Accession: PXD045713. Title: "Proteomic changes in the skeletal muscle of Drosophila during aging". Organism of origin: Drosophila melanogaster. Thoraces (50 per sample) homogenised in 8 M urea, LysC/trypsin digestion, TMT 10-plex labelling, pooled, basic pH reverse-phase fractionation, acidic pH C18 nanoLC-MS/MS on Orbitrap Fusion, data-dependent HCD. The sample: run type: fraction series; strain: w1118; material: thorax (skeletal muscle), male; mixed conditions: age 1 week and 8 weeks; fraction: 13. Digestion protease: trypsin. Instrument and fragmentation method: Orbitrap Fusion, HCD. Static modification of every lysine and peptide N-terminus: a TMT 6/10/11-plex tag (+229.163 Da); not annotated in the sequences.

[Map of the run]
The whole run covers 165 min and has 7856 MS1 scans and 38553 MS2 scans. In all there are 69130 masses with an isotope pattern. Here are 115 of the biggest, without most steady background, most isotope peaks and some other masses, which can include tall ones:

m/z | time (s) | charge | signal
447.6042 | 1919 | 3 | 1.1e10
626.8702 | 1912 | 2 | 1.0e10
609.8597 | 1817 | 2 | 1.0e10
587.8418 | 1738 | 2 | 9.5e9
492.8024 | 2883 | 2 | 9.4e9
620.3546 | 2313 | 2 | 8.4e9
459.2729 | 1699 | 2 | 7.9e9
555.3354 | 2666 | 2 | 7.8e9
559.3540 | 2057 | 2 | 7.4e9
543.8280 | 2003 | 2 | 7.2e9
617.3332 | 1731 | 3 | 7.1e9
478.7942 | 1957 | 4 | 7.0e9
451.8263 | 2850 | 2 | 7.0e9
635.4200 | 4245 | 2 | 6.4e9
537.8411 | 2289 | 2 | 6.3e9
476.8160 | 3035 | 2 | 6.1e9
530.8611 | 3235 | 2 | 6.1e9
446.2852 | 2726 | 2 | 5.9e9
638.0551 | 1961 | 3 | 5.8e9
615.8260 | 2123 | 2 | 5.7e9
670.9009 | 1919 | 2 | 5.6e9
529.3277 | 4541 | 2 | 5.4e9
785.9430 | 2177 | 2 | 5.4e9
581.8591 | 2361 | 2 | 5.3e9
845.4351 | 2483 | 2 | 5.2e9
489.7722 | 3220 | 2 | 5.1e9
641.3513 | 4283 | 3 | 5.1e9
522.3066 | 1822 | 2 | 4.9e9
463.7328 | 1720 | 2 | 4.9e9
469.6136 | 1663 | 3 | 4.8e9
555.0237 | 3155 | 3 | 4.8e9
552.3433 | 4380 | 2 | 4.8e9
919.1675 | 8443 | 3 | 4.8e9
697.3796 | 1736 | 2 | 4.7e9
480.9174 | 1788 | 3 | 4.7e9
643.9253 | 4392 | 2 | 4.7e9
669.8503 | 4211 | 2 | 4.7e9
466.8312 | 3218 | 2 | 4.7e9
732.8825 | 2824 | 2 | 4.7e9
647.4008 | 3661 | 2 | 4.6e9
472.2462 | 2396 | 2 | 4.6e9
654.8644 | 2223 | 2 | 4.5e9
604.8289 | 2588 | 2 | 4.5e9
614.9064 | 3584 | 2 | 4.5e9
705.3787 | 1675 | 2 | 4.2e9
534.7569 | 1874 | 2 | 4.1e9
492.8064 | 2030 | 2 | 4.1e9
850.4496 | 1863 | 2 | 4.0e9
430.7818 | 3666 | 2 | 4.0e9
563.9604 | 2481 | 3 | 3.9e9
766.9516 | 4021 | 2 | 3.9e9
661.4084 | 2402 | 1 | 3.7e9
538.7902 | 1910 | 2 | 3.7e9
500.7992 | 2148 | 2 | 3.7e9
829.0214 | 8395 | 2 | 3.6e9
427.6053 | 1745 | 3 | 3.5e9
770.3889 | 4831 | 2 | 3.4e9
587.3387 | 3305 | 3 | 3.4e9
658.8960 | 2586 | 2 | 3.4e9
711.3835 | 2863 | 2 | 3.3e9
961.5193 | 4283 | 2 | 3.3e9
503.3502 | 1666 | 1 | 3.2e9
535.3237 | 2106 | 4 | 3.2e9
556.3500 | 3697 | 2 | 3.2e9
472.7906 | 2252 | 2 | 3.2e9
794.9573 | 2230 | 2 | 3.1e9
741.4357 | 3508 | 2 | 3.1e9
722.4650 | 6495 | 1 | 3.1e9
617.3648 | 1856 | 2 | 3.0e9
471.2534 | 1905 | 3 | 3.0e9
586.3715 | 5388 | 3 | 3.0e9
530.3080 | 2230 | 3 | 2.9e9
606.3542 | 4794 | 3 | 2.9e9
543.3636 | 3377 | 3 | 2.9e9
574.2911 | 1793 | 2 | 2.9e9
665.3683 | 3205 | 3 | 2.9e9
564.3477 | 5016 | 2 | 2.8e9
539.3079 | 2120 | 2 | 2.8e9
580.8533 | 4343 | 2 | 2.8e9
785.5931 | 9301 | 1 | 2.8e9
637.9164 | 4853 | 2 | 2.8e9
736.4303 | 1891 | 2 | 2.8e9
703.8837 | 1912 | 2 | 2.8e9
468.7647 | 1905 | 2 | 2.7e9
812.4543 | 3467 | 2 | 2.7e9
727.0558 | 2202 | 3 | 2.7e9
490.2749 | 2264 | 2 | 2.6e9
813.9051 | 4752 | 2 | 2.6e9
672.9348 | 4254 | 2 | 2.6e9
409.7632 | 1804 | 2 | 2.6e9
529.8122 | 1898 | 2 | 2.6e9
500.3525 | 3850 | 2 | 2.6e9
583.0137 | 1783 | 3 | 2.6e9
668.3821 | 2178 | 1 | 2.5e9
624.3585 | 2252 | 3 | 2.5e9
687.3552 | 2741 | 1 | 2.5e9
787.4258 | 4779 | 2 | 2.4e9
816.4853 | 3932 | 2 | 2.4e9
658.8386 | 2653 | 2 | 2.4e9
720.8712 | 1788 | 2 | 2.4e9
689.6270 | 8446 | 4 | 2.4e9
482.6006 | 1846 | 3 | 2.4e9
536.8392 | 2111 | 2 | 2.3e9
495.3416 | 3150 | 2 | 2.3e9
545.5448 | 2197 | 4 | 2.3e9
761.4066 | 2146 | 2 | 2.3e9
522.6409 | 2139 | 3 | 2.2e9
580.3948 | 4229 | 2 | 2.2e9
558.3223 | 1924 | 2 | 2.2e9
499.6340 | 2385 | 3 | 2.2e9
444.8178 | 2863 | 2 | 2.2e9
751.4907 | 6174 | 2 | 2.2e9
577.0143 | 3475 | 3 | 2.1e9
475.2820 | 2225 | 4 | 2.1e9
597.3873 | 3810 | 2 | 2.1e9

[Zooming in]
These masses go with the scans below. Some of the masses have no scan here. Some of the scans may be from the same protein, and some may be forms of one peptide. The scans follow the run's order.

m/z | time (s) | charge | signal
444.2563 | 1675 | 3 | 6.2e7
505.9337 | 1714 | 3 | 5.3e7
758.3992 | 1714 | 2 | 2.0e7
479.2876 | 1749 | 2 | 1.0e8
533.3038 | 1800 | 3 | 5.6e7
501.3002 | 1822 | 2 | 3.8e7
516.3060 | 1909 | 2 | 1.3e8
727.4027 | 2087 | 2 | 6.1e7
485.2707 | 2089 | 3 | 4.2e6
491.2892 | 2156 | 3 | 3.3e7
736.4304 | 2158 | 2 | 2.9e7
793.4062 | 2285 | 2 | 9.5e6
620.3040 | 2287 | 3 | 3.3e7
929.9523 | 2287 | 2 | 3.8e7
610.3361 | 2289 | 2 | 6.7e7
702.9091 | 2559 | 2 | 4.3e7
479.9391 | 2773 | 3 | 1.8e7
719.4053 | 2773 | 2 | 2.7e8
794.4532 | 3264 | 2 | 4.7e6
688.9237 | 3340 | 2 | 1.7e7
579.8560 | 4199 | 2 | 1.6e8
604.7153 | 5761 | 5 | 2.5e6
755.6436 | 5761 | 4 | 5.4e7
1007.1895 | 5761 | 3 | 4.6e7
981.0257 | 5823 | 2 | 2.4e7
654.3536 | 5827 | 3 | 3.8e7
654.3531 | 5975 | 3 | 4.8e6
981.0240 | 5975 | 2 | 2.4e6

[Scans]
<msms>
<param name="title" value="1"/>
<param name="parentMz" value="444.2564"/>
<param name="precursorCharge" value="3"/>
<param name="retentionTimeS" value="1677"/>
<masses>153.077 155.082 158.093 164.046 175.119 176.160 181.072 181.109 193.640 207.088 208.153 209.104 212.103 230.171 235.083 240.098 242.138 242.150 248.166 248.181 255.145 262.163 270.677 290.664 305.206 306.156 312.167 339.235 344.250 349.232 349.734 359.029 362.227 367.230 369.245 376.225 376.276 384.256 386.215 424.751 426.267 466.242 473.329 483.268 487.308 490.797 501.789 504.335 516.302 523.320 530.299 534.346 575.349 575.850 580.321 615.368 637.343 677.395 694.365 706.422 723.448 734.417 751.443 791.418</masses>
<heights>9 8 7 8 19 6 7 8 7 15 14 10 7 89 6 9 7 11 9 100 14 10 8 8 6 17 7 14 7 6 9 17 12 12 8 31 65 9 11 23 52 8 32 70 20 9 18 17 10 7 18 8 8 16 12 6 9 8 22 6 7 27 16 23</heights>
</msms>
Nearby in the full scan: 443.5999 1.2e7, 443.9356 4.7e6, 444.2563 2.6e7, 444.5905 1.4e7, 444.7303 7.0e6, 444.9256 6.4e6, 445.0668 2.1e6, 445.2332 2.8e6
Peptide: RGPPGGPPGGPR
Certainty: 0.99
Matched peaks:
* 230.171 = whole tag
* 483.268 = y5
* 426.267 = b2-NH3
* 376.225 = b6(2+)
* 734.417 = b6-NH3
* 424.751 = b7(2+)
* 791.418 = y9
* 694.365 = y8
* 175.119 = y1
* 530.299 = b10(2+)
* 501.789 = b9(2+)
* 751.443 = b6
* 255.145 = y2-NH3
* 580.321 = y6
* 386.215 = y4
* 262.163 = b3-NH3(2+)
* 637.343 = y7
* 466.242 = y5-NH3
* 155.082 = internal GP
* 677.395 = b5-NH3
* 270.677 = b3(2+)
* 290.664 = y6(2+)
* 193.640 = b1(2+)
* 723.448 = a6
* 312.167 = y3-NH3
* 523.320 = b3-NH3
* 212.103 = internal PGG
* 158.093 = y1-NH3
* 242.138 = y5(2+)

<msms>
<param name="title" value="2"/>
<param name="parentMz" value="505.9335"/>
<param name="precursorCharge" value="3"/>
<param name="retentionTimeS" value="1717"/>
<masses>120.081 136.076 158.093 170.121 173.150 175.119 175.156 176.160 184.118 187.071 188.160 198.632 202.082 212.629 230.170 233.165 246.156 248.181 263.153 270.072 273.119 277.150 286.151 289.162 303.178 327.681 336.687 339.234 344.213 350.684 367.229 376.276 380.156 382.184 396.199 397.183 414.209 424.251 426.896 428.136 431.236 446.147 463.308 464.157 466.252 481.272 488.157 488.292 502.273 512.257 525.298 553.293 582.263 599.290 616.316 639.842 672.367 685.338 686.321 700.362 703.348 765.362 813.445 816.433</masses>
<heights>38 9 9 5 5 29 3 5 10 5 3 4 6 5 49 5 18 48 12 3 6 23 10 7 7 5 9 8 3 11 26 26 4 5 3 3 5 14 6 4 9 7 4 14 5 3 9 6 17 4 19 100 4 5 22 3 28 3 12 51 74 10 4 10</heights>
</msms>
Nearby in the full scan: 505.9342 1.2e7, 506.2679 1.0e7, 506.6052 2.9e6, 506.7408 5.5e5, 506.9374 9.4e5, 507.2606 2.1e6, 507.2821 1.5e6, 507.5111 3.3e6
Peptide: HGEFISNAQQR
Certainty: 0.99
Matched peaks:
* 553.293 = b3
* 703.348 = y6
* 700.362 = b4
* 230.170 = whole tag
* 120.081 = imm F
* 175.119 = y1
* 672.367 = a4
* 367.229 = b1
* 277.150 = b3(2+)
* 616.316 = y5
* 525.298 = a3
* 502.273 = y4
* 424.251 = b2
* 686.321 = y6-NH3
* 350.684 = b4(2+)
* 816.433 = y7
* 184.118 = b1(2+)
* 286.151 = y2-NH3
* 431.236 = y3
* 158.093 = y1-NH3
* 339.234 = a1
* 303.178 = y2
* 202.082 = internal SN
* 273.119 = internal SNA
* 212.629 = b2(2+)
* 599.290 = y5-NH3
* 187.071 = internal GE
* 414.209 = y3-NH3
* 813.445 = b5
* 685.338 = y6-H2O

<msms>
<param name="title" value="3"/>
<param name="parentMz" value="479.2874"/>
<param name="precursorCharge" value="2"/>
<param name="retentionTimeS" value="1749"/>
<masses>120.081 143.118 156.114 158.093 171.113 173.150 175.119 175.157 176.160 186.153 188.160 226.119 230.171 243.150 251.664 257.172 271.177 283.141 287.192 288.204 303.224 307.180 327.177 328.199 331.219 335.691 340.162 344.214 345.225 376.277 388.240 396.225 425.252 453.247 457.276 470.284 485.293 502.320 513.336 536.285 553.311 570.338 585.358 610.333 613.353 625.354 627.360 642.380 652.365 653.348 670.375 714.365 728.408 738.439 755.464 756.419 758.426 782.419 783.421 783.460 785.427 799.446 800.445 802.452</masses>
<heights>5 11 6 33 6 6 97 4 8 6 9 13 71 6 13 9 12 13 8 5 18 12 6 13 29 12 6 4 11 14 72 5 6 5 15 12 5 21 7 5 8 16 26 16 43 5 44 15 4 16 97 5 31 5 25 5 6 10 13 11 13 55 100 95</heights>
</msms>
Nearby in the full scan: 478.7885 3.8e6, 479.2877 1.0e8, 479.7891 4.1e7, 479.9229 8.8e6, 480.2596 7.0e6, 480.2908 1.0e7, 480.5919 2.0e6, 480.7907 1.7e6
Peptide: TGPQGLR
Certainty: 0.99
Matched peaks:
* 175.119 = y1
* 670.375 = b5
* 388.240 = b2
* 230.171 = whole tag
* 627.360 = y6
* 613.353 = b4
* 158.093 = y1-NH3
* 331.219 = b1
* 585.358 = a4
* 755.464 = a6
* 303.224 = a1
* 610.333 = y6-NH3
* 653.348 = b5-NH3
* 570.338 = y5
* 642.380 = a5
* 226.119 = internal PQ
* 283.141 = internal GPQ
* 328.199 = y3-NH3
* 470.284 = prec-H2O(2+)
* 271.177 = y2-NH3
* 783.460 = b6
* 143.118 = internal GL-CO
* 345.225 = y3
* 553.311 = y5-NH3
* 340.162 = internal GPQG
* 171.113 = internal GL
* 396.225 = internal PQGL
* 288.204 = y2
* 485.293 = b3
* 652.365 = b5-H2O

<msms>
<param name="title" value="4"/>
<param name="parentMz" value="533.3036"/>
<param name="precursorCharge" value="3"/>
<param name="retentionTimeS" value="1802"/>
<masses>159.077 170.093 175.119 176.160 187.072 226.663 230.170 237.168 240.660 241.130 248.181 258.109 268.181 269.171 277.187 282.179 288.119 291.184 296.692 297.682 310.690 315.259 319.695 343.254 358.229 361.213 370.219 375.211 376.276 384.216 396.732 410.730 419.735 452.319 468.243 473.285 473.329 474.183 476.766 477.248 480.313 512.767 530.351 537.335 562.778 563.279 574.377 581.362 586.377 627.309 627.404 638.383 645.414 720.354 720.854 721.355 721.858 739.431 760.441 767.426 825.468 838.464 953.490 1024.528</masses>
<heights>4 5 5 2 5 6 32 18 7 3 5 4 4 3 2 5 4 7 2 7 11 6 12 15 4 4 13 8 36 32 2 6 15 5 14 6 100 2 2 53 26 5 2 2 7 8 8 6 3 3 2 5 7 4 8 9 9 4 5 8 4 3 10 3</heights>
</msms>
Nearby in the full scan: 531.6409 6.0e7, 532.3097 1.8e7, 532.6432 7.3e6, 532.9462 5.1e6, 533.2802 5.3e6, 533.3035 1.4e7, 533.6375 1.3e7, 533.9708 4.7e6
Peptide: IHTGEADATPK
Certainty: 0.99
Matched peaks:
* 473.329 = y2
* 477.248 = b7(2+)
* 376.276 = y1
* 230.170 = whole tag
* 384.216 = b5(2+)
* 480.313 = b2
* 237.168 = y2(2+)
* 343.254 = b1
* 419.735 = b6(2+)
* 468.243 = b7-H2O(2+)
* 319.695 = b4(2+)
* 310.690 = b4-H2O(2+)
* 953.490 = b7
* 574.377 = y3
* 767.426 = b5
* 375.211 = b5-H2O(2+)
* 291.184 = b3(2+)
* 645.414 = y4
* 240.660 = b2(2+)
* 581.362 = b3
* 315.259 = a1
* 410.730 = b6-H2O(2+)
* 638.383 = b4
* 187.072 = internal GE
* 512.767 = b8(2+)
* 282.179 = b3-H2O(2+)
* 760.441 = y5
* 452.319 = a2
* 159.077 = internal TG
* 739.431 = a5
* 288.119 = internal TGE
* 258.109 = internal GEA
* 1024.528 = b8
* 838.464 = b6
* 627.404 = y4-H2O

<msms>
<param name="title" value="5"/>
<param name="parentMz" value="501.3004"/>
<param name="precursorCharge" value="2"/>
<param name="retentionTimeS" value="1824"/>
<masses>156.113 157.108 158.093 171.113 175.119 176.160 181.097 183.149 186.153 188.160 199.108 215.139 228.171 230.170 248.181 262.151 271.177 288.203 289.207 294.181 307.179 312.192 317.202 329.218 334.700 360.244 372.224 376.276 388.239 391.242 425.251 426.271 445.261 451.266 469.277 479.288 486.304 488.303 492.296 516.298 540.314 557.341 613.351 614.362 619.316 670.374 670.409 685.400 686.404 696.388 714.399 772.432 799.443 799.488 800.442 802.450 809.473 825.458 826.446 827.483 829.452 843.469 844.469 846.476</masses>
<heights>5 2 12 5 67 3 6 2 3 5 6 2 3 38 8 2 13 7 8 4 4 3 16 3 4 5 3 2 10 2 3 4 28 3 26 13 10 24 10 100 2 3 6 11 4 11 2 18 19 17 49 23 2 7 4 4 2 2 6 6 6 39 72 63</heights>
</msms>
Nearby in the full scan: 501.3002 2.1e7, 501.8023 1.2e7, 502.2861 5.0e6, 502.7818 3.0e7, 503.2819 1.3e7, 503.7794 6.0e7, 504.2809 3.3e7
Peptide: SAGAPTLR
Certainty: 0.99
Matched peaks:
* 516.298 = b4
* 175.119 = y1
* 714.399 = b6
* 230.170 = whole tag
* 445.261 = b3
* 469.277 = y4-NH3
* 488.303 = a4
* 686.404 = a6
* 685.400 = y7
* 696.388 = b6-H2O
* 317.202 = b1
* 271.177 = y2-NH3
* 158.093 = y1-NH3
* 614.362 = y6
* 492.296 = prec-H2O(2+)
* 486.304 = y4
* 388.239 = b2
* 289.207 = a1
* 799.488 = a7
* 288.203 = y2
* 181.097 = internal PT-H2O
* 199.108 = internal PT
* 827.483 = b7
* 613.351 = b5
* 171.113 = internal PT-CO
* 360.244 = a2
* 294.181 = internal PTL-H2O
* 557.341 = y5
* 312.192 = internal PTL
* 372.224 = y3-NH3
* 540.314 = y5-NH3
* 215.139 = internal TL
* 809.473 = b7-H2O
* 157.108 = y1-H2O

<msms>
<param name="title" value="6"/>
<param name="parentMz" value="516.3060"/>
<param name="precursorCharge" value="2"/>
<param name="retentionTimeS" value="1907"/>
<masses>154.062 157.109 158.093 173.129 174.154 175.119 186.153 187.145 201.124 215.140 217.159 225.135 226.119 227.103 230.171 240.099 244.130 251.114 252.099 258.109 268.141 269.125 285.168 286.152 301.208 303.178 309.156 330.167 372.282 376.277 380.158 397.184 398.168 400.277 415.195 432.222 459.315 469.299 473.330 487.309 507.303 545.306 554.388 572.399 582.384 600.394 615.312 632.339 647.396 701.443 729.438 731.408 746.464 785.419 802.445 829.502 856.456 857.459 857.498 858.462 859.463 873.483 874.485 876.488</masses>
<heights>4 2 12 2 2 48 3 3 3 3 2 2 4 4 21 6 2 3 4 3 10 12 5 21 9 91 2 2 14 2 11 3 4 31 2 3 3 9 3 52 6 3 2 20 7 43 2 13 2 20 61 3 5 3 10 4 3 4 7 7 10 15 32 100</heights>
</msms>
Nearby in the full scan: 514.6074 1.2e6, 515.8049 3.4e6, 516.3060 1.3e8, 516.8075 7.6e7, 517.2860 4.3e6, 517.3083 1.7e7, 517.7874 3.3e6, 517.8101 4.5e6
Peptide: VASLEQR
Certainty: 0.45
Other candidates: AVSLEQR - 0.30
The order of two neighbouring residues is in doubt.
Matched peaks (top candidate):
* 303.178 = y2
* 729.438 = b5
* 487.309 = b3
* 175.119 = y1
* 600.394 = b4
* 400.277 = b2
* 230.171 = whole tag
* 286.152 = y2-NH3
* 701.443 = a5
* 572.399 = a4
* 372.282 = a2
* 632.339 = y5
* 158.093 = y1-NH3
* 469.299 = b3-H2O
* 582.384 = b4-H2O
* 857.498 = b6
* 507.303 = prec-H2O(2+)
* 240.099 = internal EQ-H2O
* 285.168 = y2-H2O
* 829.502 = a6
* 258.109 = internal EQ
* 459.315 = a3
* 545.306 = y4
* 201.124 = internal SL
* 432.222 = y3
* 173.129 = internal SL-CO
* 157.109 = y1-H2O
* 415.195 = y3-NH3
* 330.167 = internal SLE
* 615.312 = y5-NH3

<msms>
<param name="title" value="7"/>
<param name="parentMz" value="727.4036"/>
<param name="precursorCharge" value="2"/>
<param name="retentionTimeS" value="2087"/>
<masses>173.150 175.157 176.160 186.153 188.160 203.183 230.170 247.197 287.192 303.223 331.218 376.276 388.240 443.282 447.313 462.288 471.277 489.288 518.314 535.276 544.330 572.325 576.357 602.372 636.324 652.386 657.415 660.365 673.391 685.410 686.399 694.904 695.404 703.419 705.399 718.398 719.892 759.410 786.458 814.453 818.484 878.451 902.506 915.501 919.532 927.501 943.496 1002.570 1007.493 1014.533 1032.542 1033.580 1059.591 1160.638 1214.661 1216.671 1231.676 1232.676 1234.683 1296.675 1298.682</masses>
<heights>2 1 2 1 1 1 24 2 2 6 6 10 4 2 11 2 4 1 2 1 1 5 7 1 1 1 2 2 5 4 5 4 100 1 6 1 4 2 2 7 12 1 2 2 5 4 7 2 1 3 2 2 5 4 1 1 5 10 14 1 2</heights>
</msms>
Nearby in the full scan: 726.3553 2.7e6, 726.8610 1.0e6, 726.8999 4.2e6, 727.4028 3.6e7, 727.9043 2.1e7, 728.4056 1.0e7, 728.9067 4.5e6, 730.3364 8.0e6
Peptide: TGM[Oxidation]TLEEAK
Certainty: 0.99
Matched peaks:
* 695.404 = prec-CH4SO(2+)
* 230.170 = whole tag
* 818.484 = y5
* 447.313 = y2
* 376.276 = y1
* 576.357 = y3
* 814.453 = b6-CH4SO
* 943.496 = b7-CH4SO
* 331.218 = b1
* 705.399 = y4
* 303.223 = a1
* 1059.591 = y8-CH4SO
* 572.325 = b4-CH4SO
* 919.532 = y6
* 685.410 = b5-CH4SO
* 388.240 = b2
* 471.277 = b3-CH4SO
* 1014.533 = b8-CH4SO
* 902.506 = y6-NH3
* 1002.570 = y7-CH4SO
* 535.276 = b3
* 636.324 = b4
* 1007.493 = b7
* 878.451 = b6
* 718.398 = prec-H2O(2+)

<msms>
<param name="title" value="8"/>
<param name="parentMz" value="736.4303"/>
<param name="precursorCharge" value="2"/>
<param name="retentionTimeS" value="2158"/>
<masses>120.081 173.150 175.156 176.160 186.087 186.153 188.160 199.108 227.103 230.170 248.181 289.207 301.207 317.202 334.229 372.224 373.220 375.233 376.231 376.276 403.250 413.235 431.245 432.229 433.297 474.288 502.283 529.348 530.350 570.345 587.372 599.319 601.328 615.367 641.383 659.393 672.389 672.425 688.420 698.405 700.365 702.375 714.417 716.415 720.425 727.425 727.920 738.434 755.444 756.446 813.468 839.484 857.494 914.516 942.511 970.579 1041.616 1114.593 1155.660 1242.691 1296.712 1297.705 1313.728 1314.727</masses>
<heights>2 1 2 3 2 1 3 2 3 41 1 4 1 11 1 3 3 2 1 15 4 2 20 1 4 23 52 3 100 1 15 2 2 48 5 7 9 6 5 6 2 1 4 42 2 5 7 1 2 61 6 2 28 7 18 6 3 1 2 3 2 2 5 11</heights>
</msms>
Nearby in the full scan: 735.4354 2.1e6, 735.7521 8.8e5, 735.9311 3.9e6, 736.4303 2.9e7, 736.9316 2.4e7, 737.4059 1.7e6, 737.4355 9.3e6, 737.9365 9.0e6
Peptide: SNAITPEPGK
Certainty: 0.99
Matched peaks:
* 530.350 = y3
* 756.446 = y5
* 502.283 = b3
* 615.367 = b4
* 716.415 = b5
* 230.170 = whole tag
* 857.494 = y6
* 474.288 = a3
* 431.245 = b2
* 942.511 = b7
* 376.276 = y1
* 587.372 = a4
* 317.202 = b1
* 727.920 = prec-NH3(2+)
* 659.393 = y4
* 914.516 = a7
* 970.579 = y7
* 813.468 = b6
* 698.405 = b5-H2O
* 688.420 = a5
* 727.425 = prec-H2O(2+)
* 641.383 = y4-H2O
* 433.297 = y2
* 403.250 = a2
* 289.207 = a1
* 1041.616 = y8
* 227.103 = internal PE
* 1155.660 = y9
* 839.484 = y6-H2O
* 199.108 = internal TP
* 186.087 = internal NA
* 413.235 = b2-H2O
* 738.434 = y5-H2O

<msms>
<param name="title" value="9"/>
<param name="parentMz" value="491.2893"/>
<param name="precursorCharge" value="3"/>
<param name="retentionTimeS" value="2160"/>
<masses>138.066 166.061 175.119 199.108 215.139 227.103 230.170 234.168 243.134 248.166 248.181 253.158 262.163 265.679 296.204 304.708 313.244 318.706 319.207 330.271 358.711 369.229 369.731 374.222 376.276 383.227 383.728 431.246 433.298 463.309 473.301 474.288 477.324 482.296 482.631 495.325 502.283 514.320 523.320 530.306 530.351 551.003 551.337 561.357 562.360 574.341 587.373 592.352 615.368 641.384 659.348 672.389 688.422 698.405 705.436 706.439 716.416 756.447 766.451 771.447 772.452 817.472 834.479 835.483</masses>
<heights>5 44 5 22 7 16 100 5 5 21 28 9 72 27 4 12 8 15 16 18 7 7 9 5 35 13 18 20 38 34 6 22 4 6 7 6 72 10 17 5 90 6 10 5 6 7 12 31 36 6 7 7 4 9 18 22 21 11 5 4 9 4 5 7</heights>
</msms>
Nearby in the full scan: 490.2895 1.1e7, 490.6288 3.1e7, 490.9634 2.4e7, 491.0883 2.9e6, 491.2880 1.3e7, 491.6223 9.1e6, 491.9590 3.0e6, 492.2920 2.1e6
The same neutral mass as scan 8, in a different charge state and at about the same time. Recurring here: scan 8's b2, b3, b4, b5, y1, y2, y3 and y5.
Peptide: SNAITPEPGK
Certainty: 0.99
Matched peaks:
* 230.170 = whole tag
* 530.351 = y3
* 502.283 = b3
* 433.298 = y2
* 615.368 = b4
* 376.276 = y1
* 265.679 = y3(2+)
* 474.288 = a3
* 716.416 = b5
* 431.246 = b2
* 383.227 = internal AITP
* 587.373 = a4
* 756.447 = y5
* 698.405 = b5-H2O
* 641.384 = y4-H2O
* 688.422 = a5

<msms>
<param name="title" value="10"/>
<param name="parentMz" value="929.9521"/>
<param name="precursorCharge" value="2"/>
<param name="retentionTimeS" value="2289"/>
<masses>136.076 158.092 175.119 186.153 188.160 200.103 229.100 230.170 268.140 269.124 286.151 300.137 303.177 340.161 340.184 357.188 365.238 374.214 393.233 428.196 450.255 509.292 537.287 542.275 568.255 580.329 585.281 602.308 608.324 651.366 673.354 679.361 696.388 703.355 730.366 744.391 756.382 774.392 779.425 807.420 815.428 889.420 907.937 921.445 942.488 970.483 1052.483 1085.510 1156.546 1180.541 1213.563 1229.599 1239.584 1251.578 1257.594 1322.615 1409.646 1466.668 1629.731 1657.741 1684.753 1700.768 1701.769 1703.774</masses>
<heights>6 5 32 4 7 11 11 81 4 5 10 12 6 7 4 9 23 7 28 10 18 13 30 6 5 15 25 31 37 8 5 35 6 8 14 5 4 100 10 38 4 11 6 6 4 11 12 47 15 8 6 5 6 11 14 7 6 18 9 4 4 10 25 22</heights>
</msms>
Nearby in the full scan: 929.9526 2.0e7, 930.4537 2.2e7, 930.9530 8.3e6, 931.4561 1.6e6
Peptide: YGSAAQYDATPMAQR
Certainty: 0.99
Matched peaks:
* 774.392 = y7
* 230.170 = whole tag
* 1085.510 = b8
* 807.420 = b6
* 608.324 = b4
* 679.361 = b5
* 175.119 = y1
* 602.308 = y5
* 537.287 = b3
* 393.233 = b1
* 585.281 = y5-NH3
* 365.238 = a1
* 1466.668 = y14
* 450.255 = b2
* 1156.546 = b9
* 580.329 = a4
* 1257.594 = b10
* 509.292 = a3
* 1052.483 = y9
* 300.137 = internal PMA
* 1251.578 = y11
* 229.100 = internal PM
* 889.420 = y8
* 970.483 = b7
* 200.103 = internal AQ
* 428.196 = internal PMAQ
* 779.425 = a6
* 286.151 = y2-NH3
* 357.188 = y3-NH3
* 1180.541 = y10
* 703.355 = y6
* 651.366 = a5
* 1322.615 = y12
* 374.214 = y3
* 1239.584 = b10-H2O
* 136.076 = imm Y
* 921.445 = prec-NH3(2+)
* 1409.646 = y13
* 303.177 = y2
* 1229.599 = a10
* 158.092 = y1-NH3
* 756.382 = y7-H2O
* 942.488 = a7

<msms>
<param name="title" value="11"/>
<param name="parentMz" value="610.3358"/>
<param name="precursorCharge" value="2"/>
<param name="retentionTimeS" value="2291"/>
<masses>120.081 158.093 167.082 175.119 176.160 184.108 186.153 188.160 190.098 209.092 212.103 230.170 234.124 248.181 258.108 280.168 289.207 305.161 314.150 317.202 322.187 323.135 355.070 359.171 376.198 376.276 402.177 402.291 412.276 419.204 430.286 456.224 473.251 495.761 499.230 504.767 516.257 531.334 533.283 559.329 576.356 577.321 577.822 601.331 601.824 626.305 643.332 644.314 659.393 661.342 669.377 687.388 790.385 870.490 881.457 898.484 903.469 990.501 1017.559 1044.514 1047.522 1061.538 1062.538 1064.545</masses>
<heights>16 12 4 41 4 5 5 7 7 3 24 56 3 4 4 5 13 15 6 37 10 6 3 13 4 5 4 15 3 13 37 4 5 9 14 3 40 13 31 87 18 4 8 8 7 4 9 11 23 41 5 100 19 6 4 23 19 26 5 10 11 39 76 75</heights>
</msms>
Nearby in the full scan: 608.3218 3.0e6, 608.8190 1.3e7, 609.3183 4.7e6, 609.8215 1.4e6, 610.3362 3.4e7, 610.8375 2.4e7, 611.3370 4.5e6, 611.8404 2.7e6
Peptide: SIEQPNFR
Certainty: 0.99
Matched peaks:
* 687.388 = b4
* 559.329 = b3
* 230.170 = whole tag
* 661.342 = y5
* 175.119 = y1
* 516.257 = y4-NH3
* 317.202 = b1
* 430.286 = b2
* 533.283 = y4
* 212.103 = internal PN
* 659.393 = a4
* 898.484 = b6
* 903.469 = y7
* 790.385 = y6
* 120.081 = imm F
* 305.161 = y2-NH3
* 402.291 = a2
* 289.207 = a1
* 359.171 = internal PNF
* 419.204 = y3-NH3
* 531.334 = a3
* 158.093 = y1-NH3
* 644.314 = y5-NH3
* 322.187 = y2
* 601.331 = prec-H2O(2+)
* 601.824 = prec-NH3(2+)
* 870.490 = a6
* 184.108 = internal PN-CO
* 669.377 = b4-H2O
* 881.457 = b6-NH3
* 258.108 = internal EQ
* 412.276 = b2-H2O

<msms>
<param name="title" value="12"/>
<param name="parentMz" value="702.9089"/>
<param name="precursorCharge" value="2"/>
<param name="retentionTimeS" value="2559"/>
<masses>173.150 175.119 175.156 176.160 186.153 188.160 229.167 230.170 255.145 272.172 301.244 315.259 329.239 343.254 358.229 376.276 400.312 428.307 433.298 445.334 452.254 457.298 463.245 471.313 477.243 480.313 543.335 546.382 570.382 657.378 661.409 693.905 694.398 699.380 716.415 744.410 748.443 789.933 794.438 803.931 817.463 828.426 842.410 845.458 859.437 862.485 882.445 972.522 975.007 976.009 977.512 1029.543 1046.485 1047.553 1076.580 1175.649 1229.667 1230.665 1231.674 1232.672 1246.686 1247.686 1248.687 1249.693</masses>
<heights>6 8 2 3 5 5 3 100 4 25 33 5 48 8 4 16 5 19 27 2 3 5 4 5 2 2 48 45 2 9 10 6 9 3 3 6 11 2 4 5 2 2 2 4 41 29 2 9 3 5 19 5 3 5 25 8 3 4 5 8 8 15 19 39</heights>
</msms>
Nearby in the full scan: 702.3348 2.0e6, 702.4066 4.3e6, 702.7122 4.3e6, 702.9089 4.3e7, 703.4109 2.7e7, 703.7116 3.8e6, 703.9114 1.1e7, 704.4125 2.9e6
Peptide: VVDNSDLGK
Certainty: 0.99
Matched peaks:
* 230.170 = whole tag
* 329.239 = b1
* 543.335 = b3
* 546.382 = y3
* 859.437 = b6
* 301.244 = a1
* 862.485 = y6
* 433.298 = y2
* 1076.580 = y8
* 977.512 = y7
* 428.307 = b2
* 376.276 = y1
* 748.443 = y5
* 661.409 = y4
* 657.378 = b4
* 694.398 = prec-NH3(2+)
* 972.522 = b7
* 744.410 = b5
* 693.905 = prec-H2O(2+)
* 1029.543 = b8
* 400.312 = a2
* 845.458 = y6-NH3
* 716.415 = a5
* 842.410 = b6-NH3

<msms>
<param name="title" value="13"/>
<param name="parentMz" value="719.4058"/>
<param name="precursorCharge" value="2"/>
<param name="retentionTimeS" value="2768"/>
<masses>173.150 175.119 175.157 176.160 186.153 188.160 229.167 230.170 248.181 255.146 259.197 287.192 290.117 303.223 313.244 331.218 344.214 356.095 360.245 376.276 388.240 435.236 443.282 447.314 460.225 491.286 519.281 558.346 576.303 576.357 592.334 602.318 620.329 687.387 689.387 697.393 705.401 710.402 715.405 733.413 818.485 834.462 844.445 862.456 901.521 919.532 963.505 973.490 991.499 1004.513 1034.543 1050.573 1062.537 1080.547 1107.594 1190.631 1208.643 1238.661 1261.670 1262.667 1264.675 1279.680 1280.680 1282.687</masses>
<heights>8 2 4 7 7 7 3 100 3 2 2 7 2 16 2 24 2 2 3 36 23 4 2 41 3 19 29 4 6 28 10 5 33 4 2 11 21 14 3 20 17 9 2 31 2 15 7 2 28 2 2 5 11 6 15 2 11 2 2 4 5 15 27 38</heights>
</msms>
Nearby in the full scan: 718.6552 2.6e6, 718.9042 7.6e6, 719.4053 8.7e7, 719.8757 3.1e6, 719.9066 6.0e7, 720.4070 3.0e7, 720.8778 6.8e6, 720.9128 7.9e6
Compared with scan 7, this peptide measures about 16.00 Da lighter. The peaks in common include scan 7's b1, b2, y1, y2, y3, y4, y5 and y6. Shifted by that mass: scan 7's b3 to 519.281, b4 to 620.329, b6 to 862.456, b7 to 991.499.
Peptide: TGMTLEEAK
Certainty: 0.99
Matched peaks:
* 230.170 = whole tag
* 447.314 = y2
* 376.276 = y1
* 620.329 = b4
* 862.456 = b6
* 519.281 = b3
* 576.357 = y3
* 991.499 = b7
* 331.218 = b1
* 388.240 = b2
* 705.401 = y4
* 733.413 = b5
* 491.286 = a3
* 818.485 = y5
* 303.223 = a1
* 1107.594 = y8
* 919.532 = y6
* 710.402 = prec-H2O(2+)
* 1062.537 = b8
* 592.334 = a4
* 834.462 = a6
* 963.505 = a7
* 602.318 = b4-H2O
* 1050.573 = y7
* 558.346 = y3-H2O
* 687.387 = y4-H2O
* 715.405 = b5-H2O
* 360.245 = a2
* 290.117 = internal GMT
* 1034.543 = a8
* 901.521 = y6-H2O
* 973.490 = b7-H2O
* 844.445 = b6-H2O

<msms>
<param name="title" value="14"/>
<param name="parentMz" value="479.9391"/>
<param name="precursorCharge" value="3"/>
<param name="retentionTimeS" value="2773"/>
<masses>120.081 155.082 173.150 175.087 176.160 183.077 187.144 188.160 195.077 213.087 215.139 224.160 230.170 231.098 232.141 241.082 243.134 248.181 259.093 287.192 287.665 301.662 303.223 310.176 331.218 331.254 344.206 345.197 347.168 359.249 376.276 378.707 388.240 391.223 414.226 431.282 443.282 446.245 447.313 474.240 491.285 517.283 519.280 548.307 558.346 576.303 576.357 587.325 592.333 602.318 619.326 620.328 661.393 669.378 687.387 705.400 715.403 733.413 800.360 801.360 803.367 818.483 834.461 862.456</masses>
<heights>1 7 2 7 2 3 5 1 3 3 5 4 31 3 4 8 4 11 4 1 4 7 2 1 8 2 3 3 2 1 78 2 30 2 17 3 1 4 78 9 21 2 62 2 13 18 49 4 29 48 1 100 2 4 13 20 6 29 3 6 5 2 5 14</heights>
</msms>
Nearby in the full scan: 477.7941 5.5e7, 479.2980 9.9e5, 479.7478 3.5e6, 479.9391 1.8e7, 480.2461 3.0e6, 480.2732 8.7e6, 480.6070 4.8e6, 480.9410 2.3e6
The same neutral mass as scan 13, at another charge and at about the same time. Shared peaks include that scan's b4, b5, b6, y1, y2, y3, y4 and y5.
Peptide: TGMTLEEAK
Certainty: 0.99
Matched peaks:
* 620.328 = b4
* 376.276 = y1
* 447.313 = y2
* 519.280 = b3
* 576.357 = y3
* 602.318 = b4-H2O
* 230.170 = whole tag
* 388.240 = b2
* 733.413 = b5
* 592.333 = a4
* 491.285 = a3
* 705.400 = y4
* 862.456 = b6
* 687.387 = y4-H2O
* 558.346 = y3-H2O
* 241.082 = internal EE-H2O
* 331.218 = b1
* 715.403 = b5-H2O
* 215.139 = internal TL
* 834.461 = a6
* 187.144 = internal TL-CO
* 259.093 = internal EE
* 243.134 = internal LE
* 224.160 = y2(2+)
* 231.098 = internal EE-CO
* 303.223 = a1
* 818.483 = y5
* 359.249 = y1-NH3

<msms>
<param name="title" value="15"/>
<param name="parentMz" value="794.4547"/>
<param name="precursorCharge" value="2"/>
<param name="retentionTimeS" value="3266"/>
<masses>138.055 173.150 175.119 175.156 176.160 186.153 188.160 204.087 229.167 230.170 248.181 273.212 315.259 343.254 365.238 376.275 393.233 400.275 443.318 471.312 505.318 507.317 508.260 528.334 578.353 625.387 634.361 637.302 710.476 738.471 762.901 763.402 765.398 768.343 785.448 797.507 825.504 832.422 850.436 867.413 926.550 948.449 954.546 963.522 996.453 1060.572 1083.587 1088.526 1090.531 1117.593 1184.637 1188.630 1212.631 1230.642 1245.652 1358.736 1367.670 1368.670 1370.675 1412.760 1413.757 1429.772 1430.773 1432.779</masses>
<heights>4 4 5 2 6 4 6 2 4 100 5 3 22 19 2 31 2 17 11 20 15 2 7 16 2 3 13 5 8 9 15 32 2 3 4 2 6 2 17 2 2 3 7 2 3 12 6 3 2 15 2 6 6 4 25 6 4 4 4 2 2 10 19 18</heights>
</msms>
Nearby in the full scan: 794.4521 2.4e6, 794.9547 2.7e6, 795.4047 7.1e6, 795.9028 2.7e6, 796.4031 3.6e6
Peptide: IGAGPLSEEEK
Certainty: 0.99
Matched peaks:
* 230.170 = whole tag
* 763.402 = y4
* 376.275 = y1
* 1245.652 = y10
* 315.259 = a1
* 471.312 = b3
* 343.254 = b1
* 400.275 = b2
* 850.436 = y5
* 528.334 = b4
* 1117.593 = y8
* 505.318 = y2
* 634.361 = y3
* 1060.572 = y7
* 443.318 = a3
* 738.471 = b6
* 710.476 = a6
* 954.546 = b8
* 1188.630 = y9
* 825.504 = b7
* 1212.631 = b10
* 1083.587 = b9
* 785.448 = prec-H2O(2+)
* 625.387 = b5
* 797.507 = a7
* 1184.637 = a10
* 963.522 = y6
* 832.422 = y5-H2O
* 926.550 = a8

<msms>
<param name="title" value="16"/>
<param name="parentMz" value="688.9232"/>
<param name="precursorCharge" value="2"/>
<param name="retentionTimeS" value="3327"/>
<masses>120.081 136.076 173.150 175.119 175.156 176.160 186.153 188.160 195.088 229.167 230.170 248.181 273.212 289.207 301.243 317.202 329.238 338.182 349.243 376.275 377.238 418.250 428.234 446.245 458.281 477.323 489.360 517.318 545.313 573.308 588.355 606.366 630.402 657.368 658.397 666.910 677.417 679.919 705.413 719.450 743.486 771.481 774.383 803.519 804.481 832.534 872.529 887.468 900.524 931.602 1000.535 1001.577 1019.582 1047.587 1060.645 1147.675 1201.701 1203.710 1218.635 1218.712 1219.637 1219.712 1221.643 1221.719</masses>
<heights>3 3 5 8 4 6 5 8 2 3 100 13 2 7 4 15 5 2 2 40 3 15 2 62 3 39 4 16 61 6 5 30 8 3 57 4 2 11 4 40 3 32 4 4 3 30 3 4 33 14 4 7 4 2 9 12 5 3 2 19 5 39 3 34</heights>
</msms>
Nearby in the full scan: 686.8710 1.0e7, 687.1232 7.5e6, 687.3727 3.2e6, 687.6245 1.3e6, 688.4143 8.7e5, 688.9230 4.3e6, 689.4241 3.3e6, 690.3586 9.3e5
Peptide: SEVILETK
Certainty: 0.99
Matched peaks:
* 230.170 = whole tag
* 446.245 = b2
* 545.313 = b3
* 658.397 = b4
* 719.450 = y4
* 376.275 = y1
* 477.323 = y2
* 900.524 = b6
* 771.481 = b5
* 606.366 = y3
* 832.534 = y5
* 517.318 = a3
* 317.202 = b1
* 418.250 = a2
* 931.602 = y6
* 679.919 = prec-H2O(2+)
* 1060.645 = y7
* 630.402 = a4
* 289.207 = a1
* 1001.577 = b7
* 588.355 = y3-H2O
* 872.529 = a6
* 743.486 = a5
* 428.234 = b2-H2O

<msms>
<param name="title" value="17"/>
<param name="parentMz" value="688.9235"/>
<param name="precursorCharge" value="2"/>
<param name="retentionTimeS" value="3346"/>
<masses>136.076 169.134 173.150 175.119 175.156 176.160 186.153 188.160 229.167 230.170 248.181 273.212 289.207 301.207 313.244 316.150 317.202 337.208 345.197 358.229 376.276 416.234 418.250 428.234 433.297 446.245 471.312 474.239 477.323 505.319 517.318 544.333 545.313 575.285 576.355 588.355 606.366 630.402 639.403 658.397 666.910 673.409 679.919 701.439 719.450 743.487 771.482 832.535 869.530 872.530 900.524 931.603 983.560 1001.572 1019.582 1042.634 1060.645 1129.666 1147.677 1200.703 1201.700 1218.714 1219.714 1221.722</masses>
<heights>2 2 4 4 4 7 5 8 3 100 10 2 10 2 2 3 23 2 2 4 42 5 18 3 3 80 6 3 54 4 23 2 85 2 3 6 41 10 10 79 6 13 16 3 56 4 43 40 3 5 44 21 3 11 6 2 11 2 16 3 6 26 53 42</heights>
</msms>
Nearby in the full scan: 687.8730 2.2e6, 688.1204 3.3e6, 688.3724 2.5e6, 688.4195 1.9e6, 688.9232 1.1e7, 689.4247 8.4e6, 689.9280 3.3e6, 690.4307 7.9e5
Same precursor as scan 16 and at about the same time. Shared peaks include that scan's b7, y1, y2, y3, y4, y5, y6 and y7.
Peptide: SEVILETK
Certainty: 0.99
Matched peaks:
* 230.170 = whole tag
* 545.313 = b3
* 446.245 = b2
* 658.397 = b4
* 719.450 = y4
* 477.323 = y2
* 900.524 = b6
* 771.482 = b5
* 376.276 = y1
* 606.366 = y3
* 832.535 = y5
* 317.202 = b1
* 517.318 = a3
* 931.603 = y6
* 418.250 = a2
* 679.919 = prec-H2O(2+)
* 1001.572 = b7
* 1060.645 = y7
* 630.402 = a4
* 289.207 = a1
* 588.355 = y3-H2O
* 872.530 = a6
* 743.487 = a5
* 428.234 = b2-H2O
* 701.439 = y4-H2O
* 983.560 = b7-H2O
* 1042.634 = y7-H2O

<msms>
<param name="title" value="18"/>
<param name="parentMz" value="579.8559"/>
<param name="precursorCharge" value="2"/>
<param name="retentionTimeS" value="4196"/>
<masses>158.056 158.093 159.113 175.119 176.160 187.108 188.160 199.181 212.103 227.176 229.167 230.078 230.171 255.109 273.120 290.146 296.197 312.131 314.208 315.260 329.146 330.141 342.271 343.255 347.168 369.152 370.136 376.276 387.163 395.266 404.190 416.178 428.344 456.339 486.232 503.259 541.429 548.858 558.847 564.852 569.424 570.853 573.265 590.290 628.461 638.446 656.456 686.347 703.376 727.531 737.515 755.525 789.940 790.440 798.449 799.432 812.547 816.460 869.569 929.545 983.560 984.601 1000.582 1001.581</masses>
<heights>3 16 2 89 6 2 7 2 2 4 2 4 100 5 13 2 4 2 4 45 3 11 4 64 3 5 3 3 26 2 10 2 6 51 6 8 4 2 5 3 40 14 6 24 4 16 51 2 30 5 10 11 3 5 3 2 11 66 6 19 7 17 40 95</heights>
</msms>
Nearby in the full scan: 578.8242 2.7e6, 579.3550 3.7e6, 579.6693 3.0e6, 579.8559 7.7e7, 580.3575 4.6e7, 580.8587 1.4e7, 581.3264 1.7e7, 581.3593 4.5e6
Peptide: ILLSVGGDR
Certainty: 0.99
Matched peaks:
* 230.171 = whole tag
* 175.119 = y1
* 816.460 = y8
* 343.255 = b1
* 656.456 = b4
* 456.339 = b2
* 315.260 = a1
* 569.424 = b3
* 703.376 = y7
* 387.163 = y4-NH3
* 590.290 = y6
* 984.601 = b8
* 638.446 = b4-H2O
* 158.093 = y1-NH3
* 570.853 = prec-H2O(2+)
* 273.120 = y2-NH3
* 812.547 = b6
* 330.141 = y3-NH3
* 755.525 = b5
* 737.515 = b5-H2O
* 404.190 = y4
* 503.259 = y5
* 869.569 = b7
* 573.265 = y6-NH3
* 486.232 = y5-NH3
* 428.344 = a2
* 727.531 = a5
* 230.078 = internal GGD
* 541.429 = a3
* 227.176 = internal LL
* 314.208 = internal LLS
* 628.461 = a4
* 296.197 = internal LLS-H2O
* 347.168 = y3
* 329.146 = internal VGGD
* 798.449 = y8-H2O
* 199.181 = internal LL-CO
* 187.108 = internal SV
* 290.146 = y2
* 686.347 = y7-NH3
* 159.113 = internal SV-CO
* 799.432 = y8-NH3

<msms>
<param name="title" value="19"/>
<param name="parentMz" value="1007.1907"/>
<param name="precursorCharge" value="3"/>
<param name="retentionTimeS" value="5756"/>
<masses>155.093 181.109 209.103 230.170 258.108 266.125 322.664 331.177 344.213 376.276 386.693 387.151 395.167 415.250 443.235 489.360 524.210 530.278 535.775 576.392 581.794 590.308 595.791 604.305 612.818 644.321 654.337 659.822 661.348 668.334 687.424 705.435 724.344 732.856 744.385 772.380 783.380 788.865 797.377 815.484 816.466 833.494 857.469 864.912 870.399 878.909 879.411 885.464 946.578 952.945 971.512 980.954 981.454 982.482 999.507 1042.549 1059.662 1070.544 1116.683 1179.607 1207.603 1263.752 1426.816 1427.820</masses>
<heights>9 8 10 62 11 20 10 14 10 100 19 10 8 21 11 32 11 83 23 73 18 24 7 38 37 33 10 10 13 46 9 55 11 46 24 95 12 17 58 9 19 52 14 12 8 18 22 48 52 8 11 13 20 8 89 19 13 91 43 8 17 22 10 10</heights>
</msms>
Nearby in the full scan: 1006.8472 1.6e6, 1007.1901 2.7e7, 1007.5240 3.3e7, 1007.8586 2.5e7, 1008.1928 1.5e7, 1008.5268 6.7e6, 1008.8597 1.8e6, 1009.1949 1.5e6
Peptide: GGADNQLNAHQEEYFGLLQESIK
Certainty: 0.99
Matched peaks:
* 376.276 = y1
* 772.380 = b6
* 1070.544 = b9
* 999.507 = b8
* 530.278 = b4
* 576.392 = y3
* 230.170 = whole tag
* 797.377 = b13(2+)
* 705.435 = y4
* 833.494 = y5
* 946.578 = y6
* 885.464 = b7
* 668.334 = b11(2+)
* 732.856 = b12(2+)
* 1116.683 = y8
* 604.305 = b10(2+)
* 644.321 = b5
* 489.360 = y2
* 744.385 = a6
* 879.411 = b14(2+)+i
* 1263.752 = y9
* 415.250 = b3
* 266.125 = internal HQ
* 981.454 = b16(2+)+i
* 816.466 = y5-NH3
* 1042.549 = a9
* 878.909 = b14(2+)
* 788.865 = b13-NH3(2+)
* 1207.603 = b10
* 857.469 = a7
* 1059.662 = y7
* 980.954 = b16(2+)
* 971.512 = a8
* 258.108 = internal QE
* 724.344 = b12-NH3(2+)
* 524.210 = internal HQEE
* 1427.820 = y10+i
* 1426.816 = y10
* 659.822 = b11-NH3(2+)
* 209.103 = internal AH
* 387.151 = internal QEE
* 344.213 = b2
* 687.424 = y4-H2O
* 815.484 = y5-H2O
* 395.167 = internal HQE
* 1179.607 = a10
* 181.109 = internal AH-CO
* 982.482 = b8-NH3
* 870.399 = b14-NH3(2+)
* 595.791 = b10-NH3(2+)

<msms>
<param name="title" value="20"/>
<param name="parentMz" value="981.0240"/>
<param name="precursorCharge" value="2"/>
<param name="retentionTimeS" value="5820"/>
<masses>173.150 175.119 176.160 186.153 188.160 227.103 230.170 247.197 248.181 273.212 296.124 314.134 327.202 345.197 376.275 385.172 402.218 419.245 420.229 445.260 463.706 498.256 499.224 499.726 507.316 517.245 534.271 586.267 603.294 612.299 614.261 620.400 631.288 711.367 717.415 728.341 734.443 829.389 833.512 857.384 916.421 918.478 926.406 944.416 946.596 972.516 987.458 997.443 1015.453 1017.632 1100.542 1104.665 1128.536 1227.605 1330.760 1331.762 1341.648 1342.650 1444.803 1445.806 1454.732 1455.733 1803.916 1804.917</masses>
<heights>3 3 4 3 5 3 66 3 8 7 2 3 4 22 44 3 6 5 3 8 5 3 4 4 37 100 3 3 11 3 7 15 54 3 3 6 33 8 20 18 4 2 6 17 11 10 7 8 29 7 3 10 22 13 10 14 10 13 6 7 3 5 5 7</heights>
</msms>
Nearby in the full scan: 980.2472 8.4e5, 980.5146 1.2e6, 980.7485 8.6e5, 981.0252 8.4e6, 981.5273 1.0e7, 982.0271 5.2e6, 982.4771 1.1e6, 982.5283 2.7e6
Peptide: DGDNPESALVNIMK
Certainty: 0.99
Matched peaks:
* 517.245 = b3
* 230.170 = whole tag
* 631.288 = b4
* 376.275 = y1
* 507.316 = y2
* 734.443 = y4
* 1015.453 = b8
* 1128.536 = b9
* 345.197 = b1
* 833.512 = y5
* 857.384 = b6
* 944.416 = b7
* 620.400 = y3
* 1331.762 = y10+i
* 1342.650 = b11+i
* 1227.605 = b10
* 946.596 = y6
* 603.294 = a4
* 1341.648 = b11
* 1330.760 = y10
* 1104.665 = y8
* 972.516 = prec-NH3(2+)
* 997.443 = b8-H2O
* 829.389 = a6
* 1445.806 = y11+i
* 1017.632 = y7
* 614.261 = b4-NH3
* 987.458 = a8
* 926.406 = b7-H2O
* 402.218 = b2
* 1444.803 = y11
* 728.341 = b5
* 1455.733 = b12+i
* 916.421 = a7
* 327.202 = internal LVN
* 498.256 = internal PESAL
* 1454.732 = b12
* 227.103 = internal PE
* 1100.542 = a9
* 385.172 = internal PESA
* 717.415 = y4-NH3
* 314.134 = internal PES
* 296.124 = internal PES-H2O

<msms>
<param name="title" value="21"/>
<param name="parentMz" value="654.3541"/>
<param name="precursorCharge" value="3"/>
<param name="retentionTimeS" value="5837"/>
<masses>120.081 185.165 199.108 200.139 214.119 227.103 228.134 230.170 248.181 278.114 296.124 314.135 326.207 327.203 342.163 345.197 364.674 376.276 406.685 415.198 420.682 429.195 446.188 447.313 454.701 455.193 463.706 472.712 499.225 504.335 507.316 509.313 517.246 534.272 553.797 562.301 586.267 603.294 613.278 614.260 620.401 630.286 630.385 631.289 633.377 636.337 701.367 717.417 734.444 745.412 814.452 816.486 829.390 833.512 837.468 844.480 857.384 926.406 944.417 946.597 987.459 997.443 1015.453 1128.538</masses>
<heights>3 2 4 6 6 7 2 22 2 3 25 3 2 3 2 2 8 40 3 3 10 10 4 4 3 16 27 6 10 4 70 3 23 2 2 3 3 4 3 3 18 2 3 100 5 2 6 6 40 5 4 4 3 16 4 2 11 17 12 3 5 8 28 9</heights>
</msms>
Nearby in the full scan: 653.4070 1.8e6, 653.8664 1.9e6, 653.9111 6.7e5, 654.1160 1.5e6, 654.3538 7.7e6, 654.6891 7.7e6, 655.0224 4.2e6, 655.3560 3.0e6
Same neutral mass as scan 20, at another charge and at about the same time. Shared peaks include that scan's b8, b9, y1, y2, y3, y4, y5 and y6.
Peptide: DGDNPESALVNIMK
Certainty: 0.99
Matched peaks:
* 631.289 = b4
* 507.316 = y2
* 734.444 = y4
* 376.276 = y1
* 1015.453 = b8
* 296.124 = internal PES-H2O
* 517.246 = b3
* 230.170 = whole tag
* 620.401 = y3
* 926.406 = b7-H2O
* 833.512 = y5
* 944.417 = b7
* 857.384 = b6
* 1128.538 = b9
* 997.443 = b8-H2O
* 227.103 = internal PE
* 200.139 = internal NI-CO
* 717.417 = y4-NH3
* 214.119 = internal VN
* 987.459 = a8
* 199.108 = internal PE-CO
* 816.486 = y5-NH3
* 603.294 = a4
* 314.135 = internal PES
* 327.203 = internal LVN
* 614.260 = b4-NH3
* 613.278 = b4-H2O
* 829.390 = a6
* 946.597 = y6
* 345.197 = b1
* 228.134 = internal NI

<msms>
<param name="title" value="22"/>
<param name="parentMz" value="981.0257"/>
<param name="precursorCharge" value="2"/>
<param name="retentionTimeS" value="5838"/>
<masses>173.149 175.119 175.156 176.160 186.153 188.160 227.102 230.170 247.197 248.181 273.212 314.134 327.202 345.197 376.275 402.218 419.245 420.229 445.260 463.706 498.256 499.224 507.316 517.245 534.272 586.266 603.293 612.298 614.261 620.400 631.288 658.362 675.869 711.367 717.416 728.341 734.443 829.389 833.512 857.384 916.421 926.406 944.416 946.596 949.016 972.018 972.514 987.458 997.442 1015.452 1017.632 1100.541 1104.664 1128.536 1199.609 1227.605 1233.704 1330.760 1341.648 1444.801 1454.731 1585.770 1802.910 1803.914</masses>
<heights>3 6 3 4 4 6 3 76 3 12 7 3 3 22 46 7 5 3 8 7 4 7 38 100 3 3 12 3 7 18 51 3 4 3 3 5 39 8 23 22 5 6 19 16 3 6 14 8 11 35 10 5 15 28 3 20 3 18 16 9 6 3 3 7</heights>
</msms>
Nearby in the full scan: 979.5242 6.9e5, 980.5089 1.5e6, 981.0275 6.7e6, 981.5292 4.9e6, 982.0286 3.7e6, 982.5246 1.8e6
Same precursor as scan 20 and at about the same time. Recurring here: scan 20's y3, y4, y5, y6, y7, y8, y10 and y11.
Peptide: DGDNPESALVNIMK
Certainty: 0.99
Matched peaks:
* 517.245 = b3
* 230.170 = whole tag
* 631.288 = b4
* 376.275 = y1
* 734.443 = y4
* 507.316 = y2
* 1015.452 = b8
* 1128.536 = b9
* 833.512 = y5
* 345.197 = b1
* 857.384 = b6
* 1227.605 = b10
* 944.416 = b7
* 1330.760 = y10
* 620.400 = y3
* 1341.648 = b11
* 946.596 = y6
* 1104.664 = y8
* 972.514 = prec-NH3(2+)
* 603.293 = a4
* 997.442 = b8-H2O
* 1017.632 = y7
* 1444.801 = y11
* 829.389 = a6
* 987.458 = a8
* 614.261 = b4-NH3
* 402.218 = b2
* 972.018 = prec-H2O(2+)
* 1454.731 = b12
* 926.406 = b7-H2O
* 728.341 = b5
* 916.421 = a7
* 1100.541 = a9
* 498.256 = internal PESAL
* 327.202 = internal LVN
* 1233.704 = y9
* 227.102 = internal PE
* 717.416 = y4-NH3
* 1585.770 = b13
* 1199.609 = a10
* 314.134 = internal PES

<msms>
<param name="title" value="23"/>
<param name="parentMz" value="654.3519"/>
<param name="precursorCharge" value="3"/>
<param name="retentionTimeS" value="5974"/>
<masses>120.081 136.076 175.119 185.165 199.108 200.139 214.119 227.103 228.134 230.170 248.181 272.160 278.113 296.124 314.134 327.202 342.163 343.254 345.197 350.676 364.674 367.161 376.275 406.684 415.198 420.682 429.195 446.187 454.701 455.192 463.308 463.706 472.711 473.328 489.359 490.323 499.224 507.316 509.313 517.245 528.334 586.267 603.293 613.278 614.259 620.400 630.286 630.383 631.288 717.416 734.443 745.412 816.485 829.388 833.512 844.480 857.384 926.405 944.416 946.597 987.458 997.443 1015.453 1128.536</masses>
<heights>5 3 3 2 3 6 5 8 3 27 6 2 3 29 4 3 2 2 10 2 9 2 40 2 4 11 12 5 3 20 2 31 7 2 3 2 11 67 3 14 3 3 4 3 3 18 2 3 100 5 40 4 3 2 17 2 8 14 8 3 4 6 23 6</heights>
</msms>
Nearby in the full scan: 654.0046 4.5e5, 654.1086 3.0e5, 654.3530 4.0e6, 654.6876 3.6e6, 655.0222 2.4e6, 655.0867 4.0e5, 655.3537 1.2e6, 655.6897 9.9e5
The same neutral mass as scan 20, in a different charge state, but 3 min later. Recurring here: that scan's b8, b9, y1, y2, y3, y4, y5 and y6.
Peptide: DGDNPESALVNIMK
Certainty: 0.99
Matched peaks:
* 631.288 = b4
* 507.316 = y2
* 734.443 = y4
* 376.275 = y1
* 296.124 = internal PES-H2O
* 230.170 = whole tag
* 1015.453 = b8
* 620.400 = y3
* 833.512 = y5
* 926.405 = b7-H2O
* 517.245 = b3
* 345.197 = b1
* 944.416 = b7
* 857.384 = b6
* 227.103 = internal PE
* 1128.536 = b9
* 997.443 = b8-H2O
* 200.139 = internal NI-CO
* 214.119 = internal VN
* 717.416 = y4-NH3
* 987.458 = a8
* 603.293 = a4
* 314.134 = internal PES
* 199.108 = internal PE-CO
* 816.485 = y5-NH3
* 613.278 = b4-H2O
* 614.259 = b4-NH3
* 327.202 = internal LVN
* 946.597 = y6
* 228.134 = internal NI
* 829.388 = a6
* 272.160 = internal SAL

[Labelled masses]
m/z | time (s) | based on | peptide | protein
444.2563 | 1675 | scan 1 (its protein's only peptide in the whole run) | RGPPGGPPGGPR | yps (rests on one peptide)
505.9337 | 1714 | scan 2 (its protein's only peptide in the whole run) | HGEFISNAQQR | Ppcs (rests on one peptide)
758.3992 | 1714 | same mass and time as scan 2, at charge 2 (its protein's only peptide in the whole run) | HGEFISNAQQR | Ppcs (rests on one peptide)
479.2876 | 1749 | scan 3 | TGPQGLR | LD23647p (Q9VK59)
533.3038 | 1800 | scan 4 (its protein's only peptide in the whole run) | IHTGEADATPK | Cf2 (rests on one peptide)
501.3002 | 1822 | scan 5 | SAGAPTLR | LD23647p (Q9VK59)
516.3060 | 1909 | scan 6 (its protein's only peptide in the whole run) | VASLEQR (only a guess) | DCTN2-p50, if the peptide is right (rests on one peptide)
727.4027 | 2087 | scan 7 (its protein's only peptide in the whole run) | TGM[Oxidation]TLEEAK | blp (rests on one peptide)
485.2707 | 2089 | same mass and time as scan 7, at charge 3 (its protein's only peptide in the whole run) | TGM[Oxidation]TLEEAK | blp (rests on one peptide)
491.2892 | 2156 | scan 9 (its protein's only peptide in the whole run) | SNAITPEPGK | Eps-15 (rests on one peptide)
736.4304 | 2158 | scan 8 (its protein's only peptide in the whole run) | SNAITPEPGK | Eps-15 (rests on one peptide)
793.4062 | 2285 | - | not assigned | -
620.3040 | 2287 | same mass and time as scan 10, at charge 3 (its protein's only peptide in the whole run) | YGSAAQYDATPMAQR | GH04232p (Q9VPZ5) (rests on one peptide)
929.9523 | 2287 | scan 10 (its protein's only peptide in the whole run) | YGSAAQYDATPMAQR | GH04232p (Q9VPZ5) (rests on one peptide)
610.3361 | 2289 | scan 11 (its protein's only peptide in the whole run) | SIEQPNFR | Paip1 (rests on one peptide)
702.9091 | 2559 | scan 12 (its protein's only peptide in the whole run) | VVDNSDLGK | mRpL14 (rests on one peptide)
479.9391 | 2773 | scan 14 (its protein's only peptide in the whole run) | TGMTLEEAK | blp (rests on one peptide)
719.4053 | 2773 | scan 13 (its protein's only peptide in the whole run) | TGMTLEEAK | blp (rests on one peptide)
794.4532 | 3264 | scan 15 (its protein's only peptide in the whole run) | IGAGPLSEEEK | Dscam1 (rests on one peptide)
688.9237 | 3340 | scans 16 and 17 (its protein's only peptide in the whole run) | SEVILETK | Nup214 (rests on one peptide)
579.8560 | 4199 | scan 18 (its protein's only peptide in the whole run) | ILLSVGGDR | Idgf1 (rests on one peptide)
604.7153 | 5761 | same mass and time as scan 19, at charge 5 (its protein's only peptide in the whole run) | GGADNQLNAHQEEYFGLLQESIK | pain (rests on one peptide)
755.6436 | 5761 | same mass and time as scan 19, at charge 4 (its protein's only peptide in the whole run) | GGADNQLNAHQEEYFGLLQESIK | pain (rests on one peptide)
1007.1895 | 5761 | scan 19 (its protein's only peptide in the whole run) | GGADNQLNAHQEEYFGLLQESIK | pain (rests on one peptide)
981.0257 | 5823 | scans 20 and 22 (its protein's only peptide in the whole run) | DGDNPESALVNIMK | Calcyclin-binding protein (Q9W3Y3) (rests on one peptide)
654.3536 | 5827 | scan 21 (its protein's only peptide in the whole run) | DGDNPESALVNIMK | Calcyclin-binding protein (Q9W3Y3) (rests on one peptide)
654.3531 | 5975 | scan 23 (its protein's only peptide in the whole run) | DGDNPESALVNIMK | Calcyclin-binding protein (Q9W3Y3) (rests on one peptide)
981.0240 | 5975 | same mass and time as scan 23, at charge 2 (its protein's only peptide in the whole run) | DGDNPESALVNIMK | Calcyclin-binding protein (Q9W3Y3) (rests on one peptide)

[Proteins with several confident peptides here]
- Scans 3 and 5: 2 peptides of LD23647p (Dmel\CG5787, Q9VK59). These scans cover residues 499-506 and 568-574 of its 950 residues.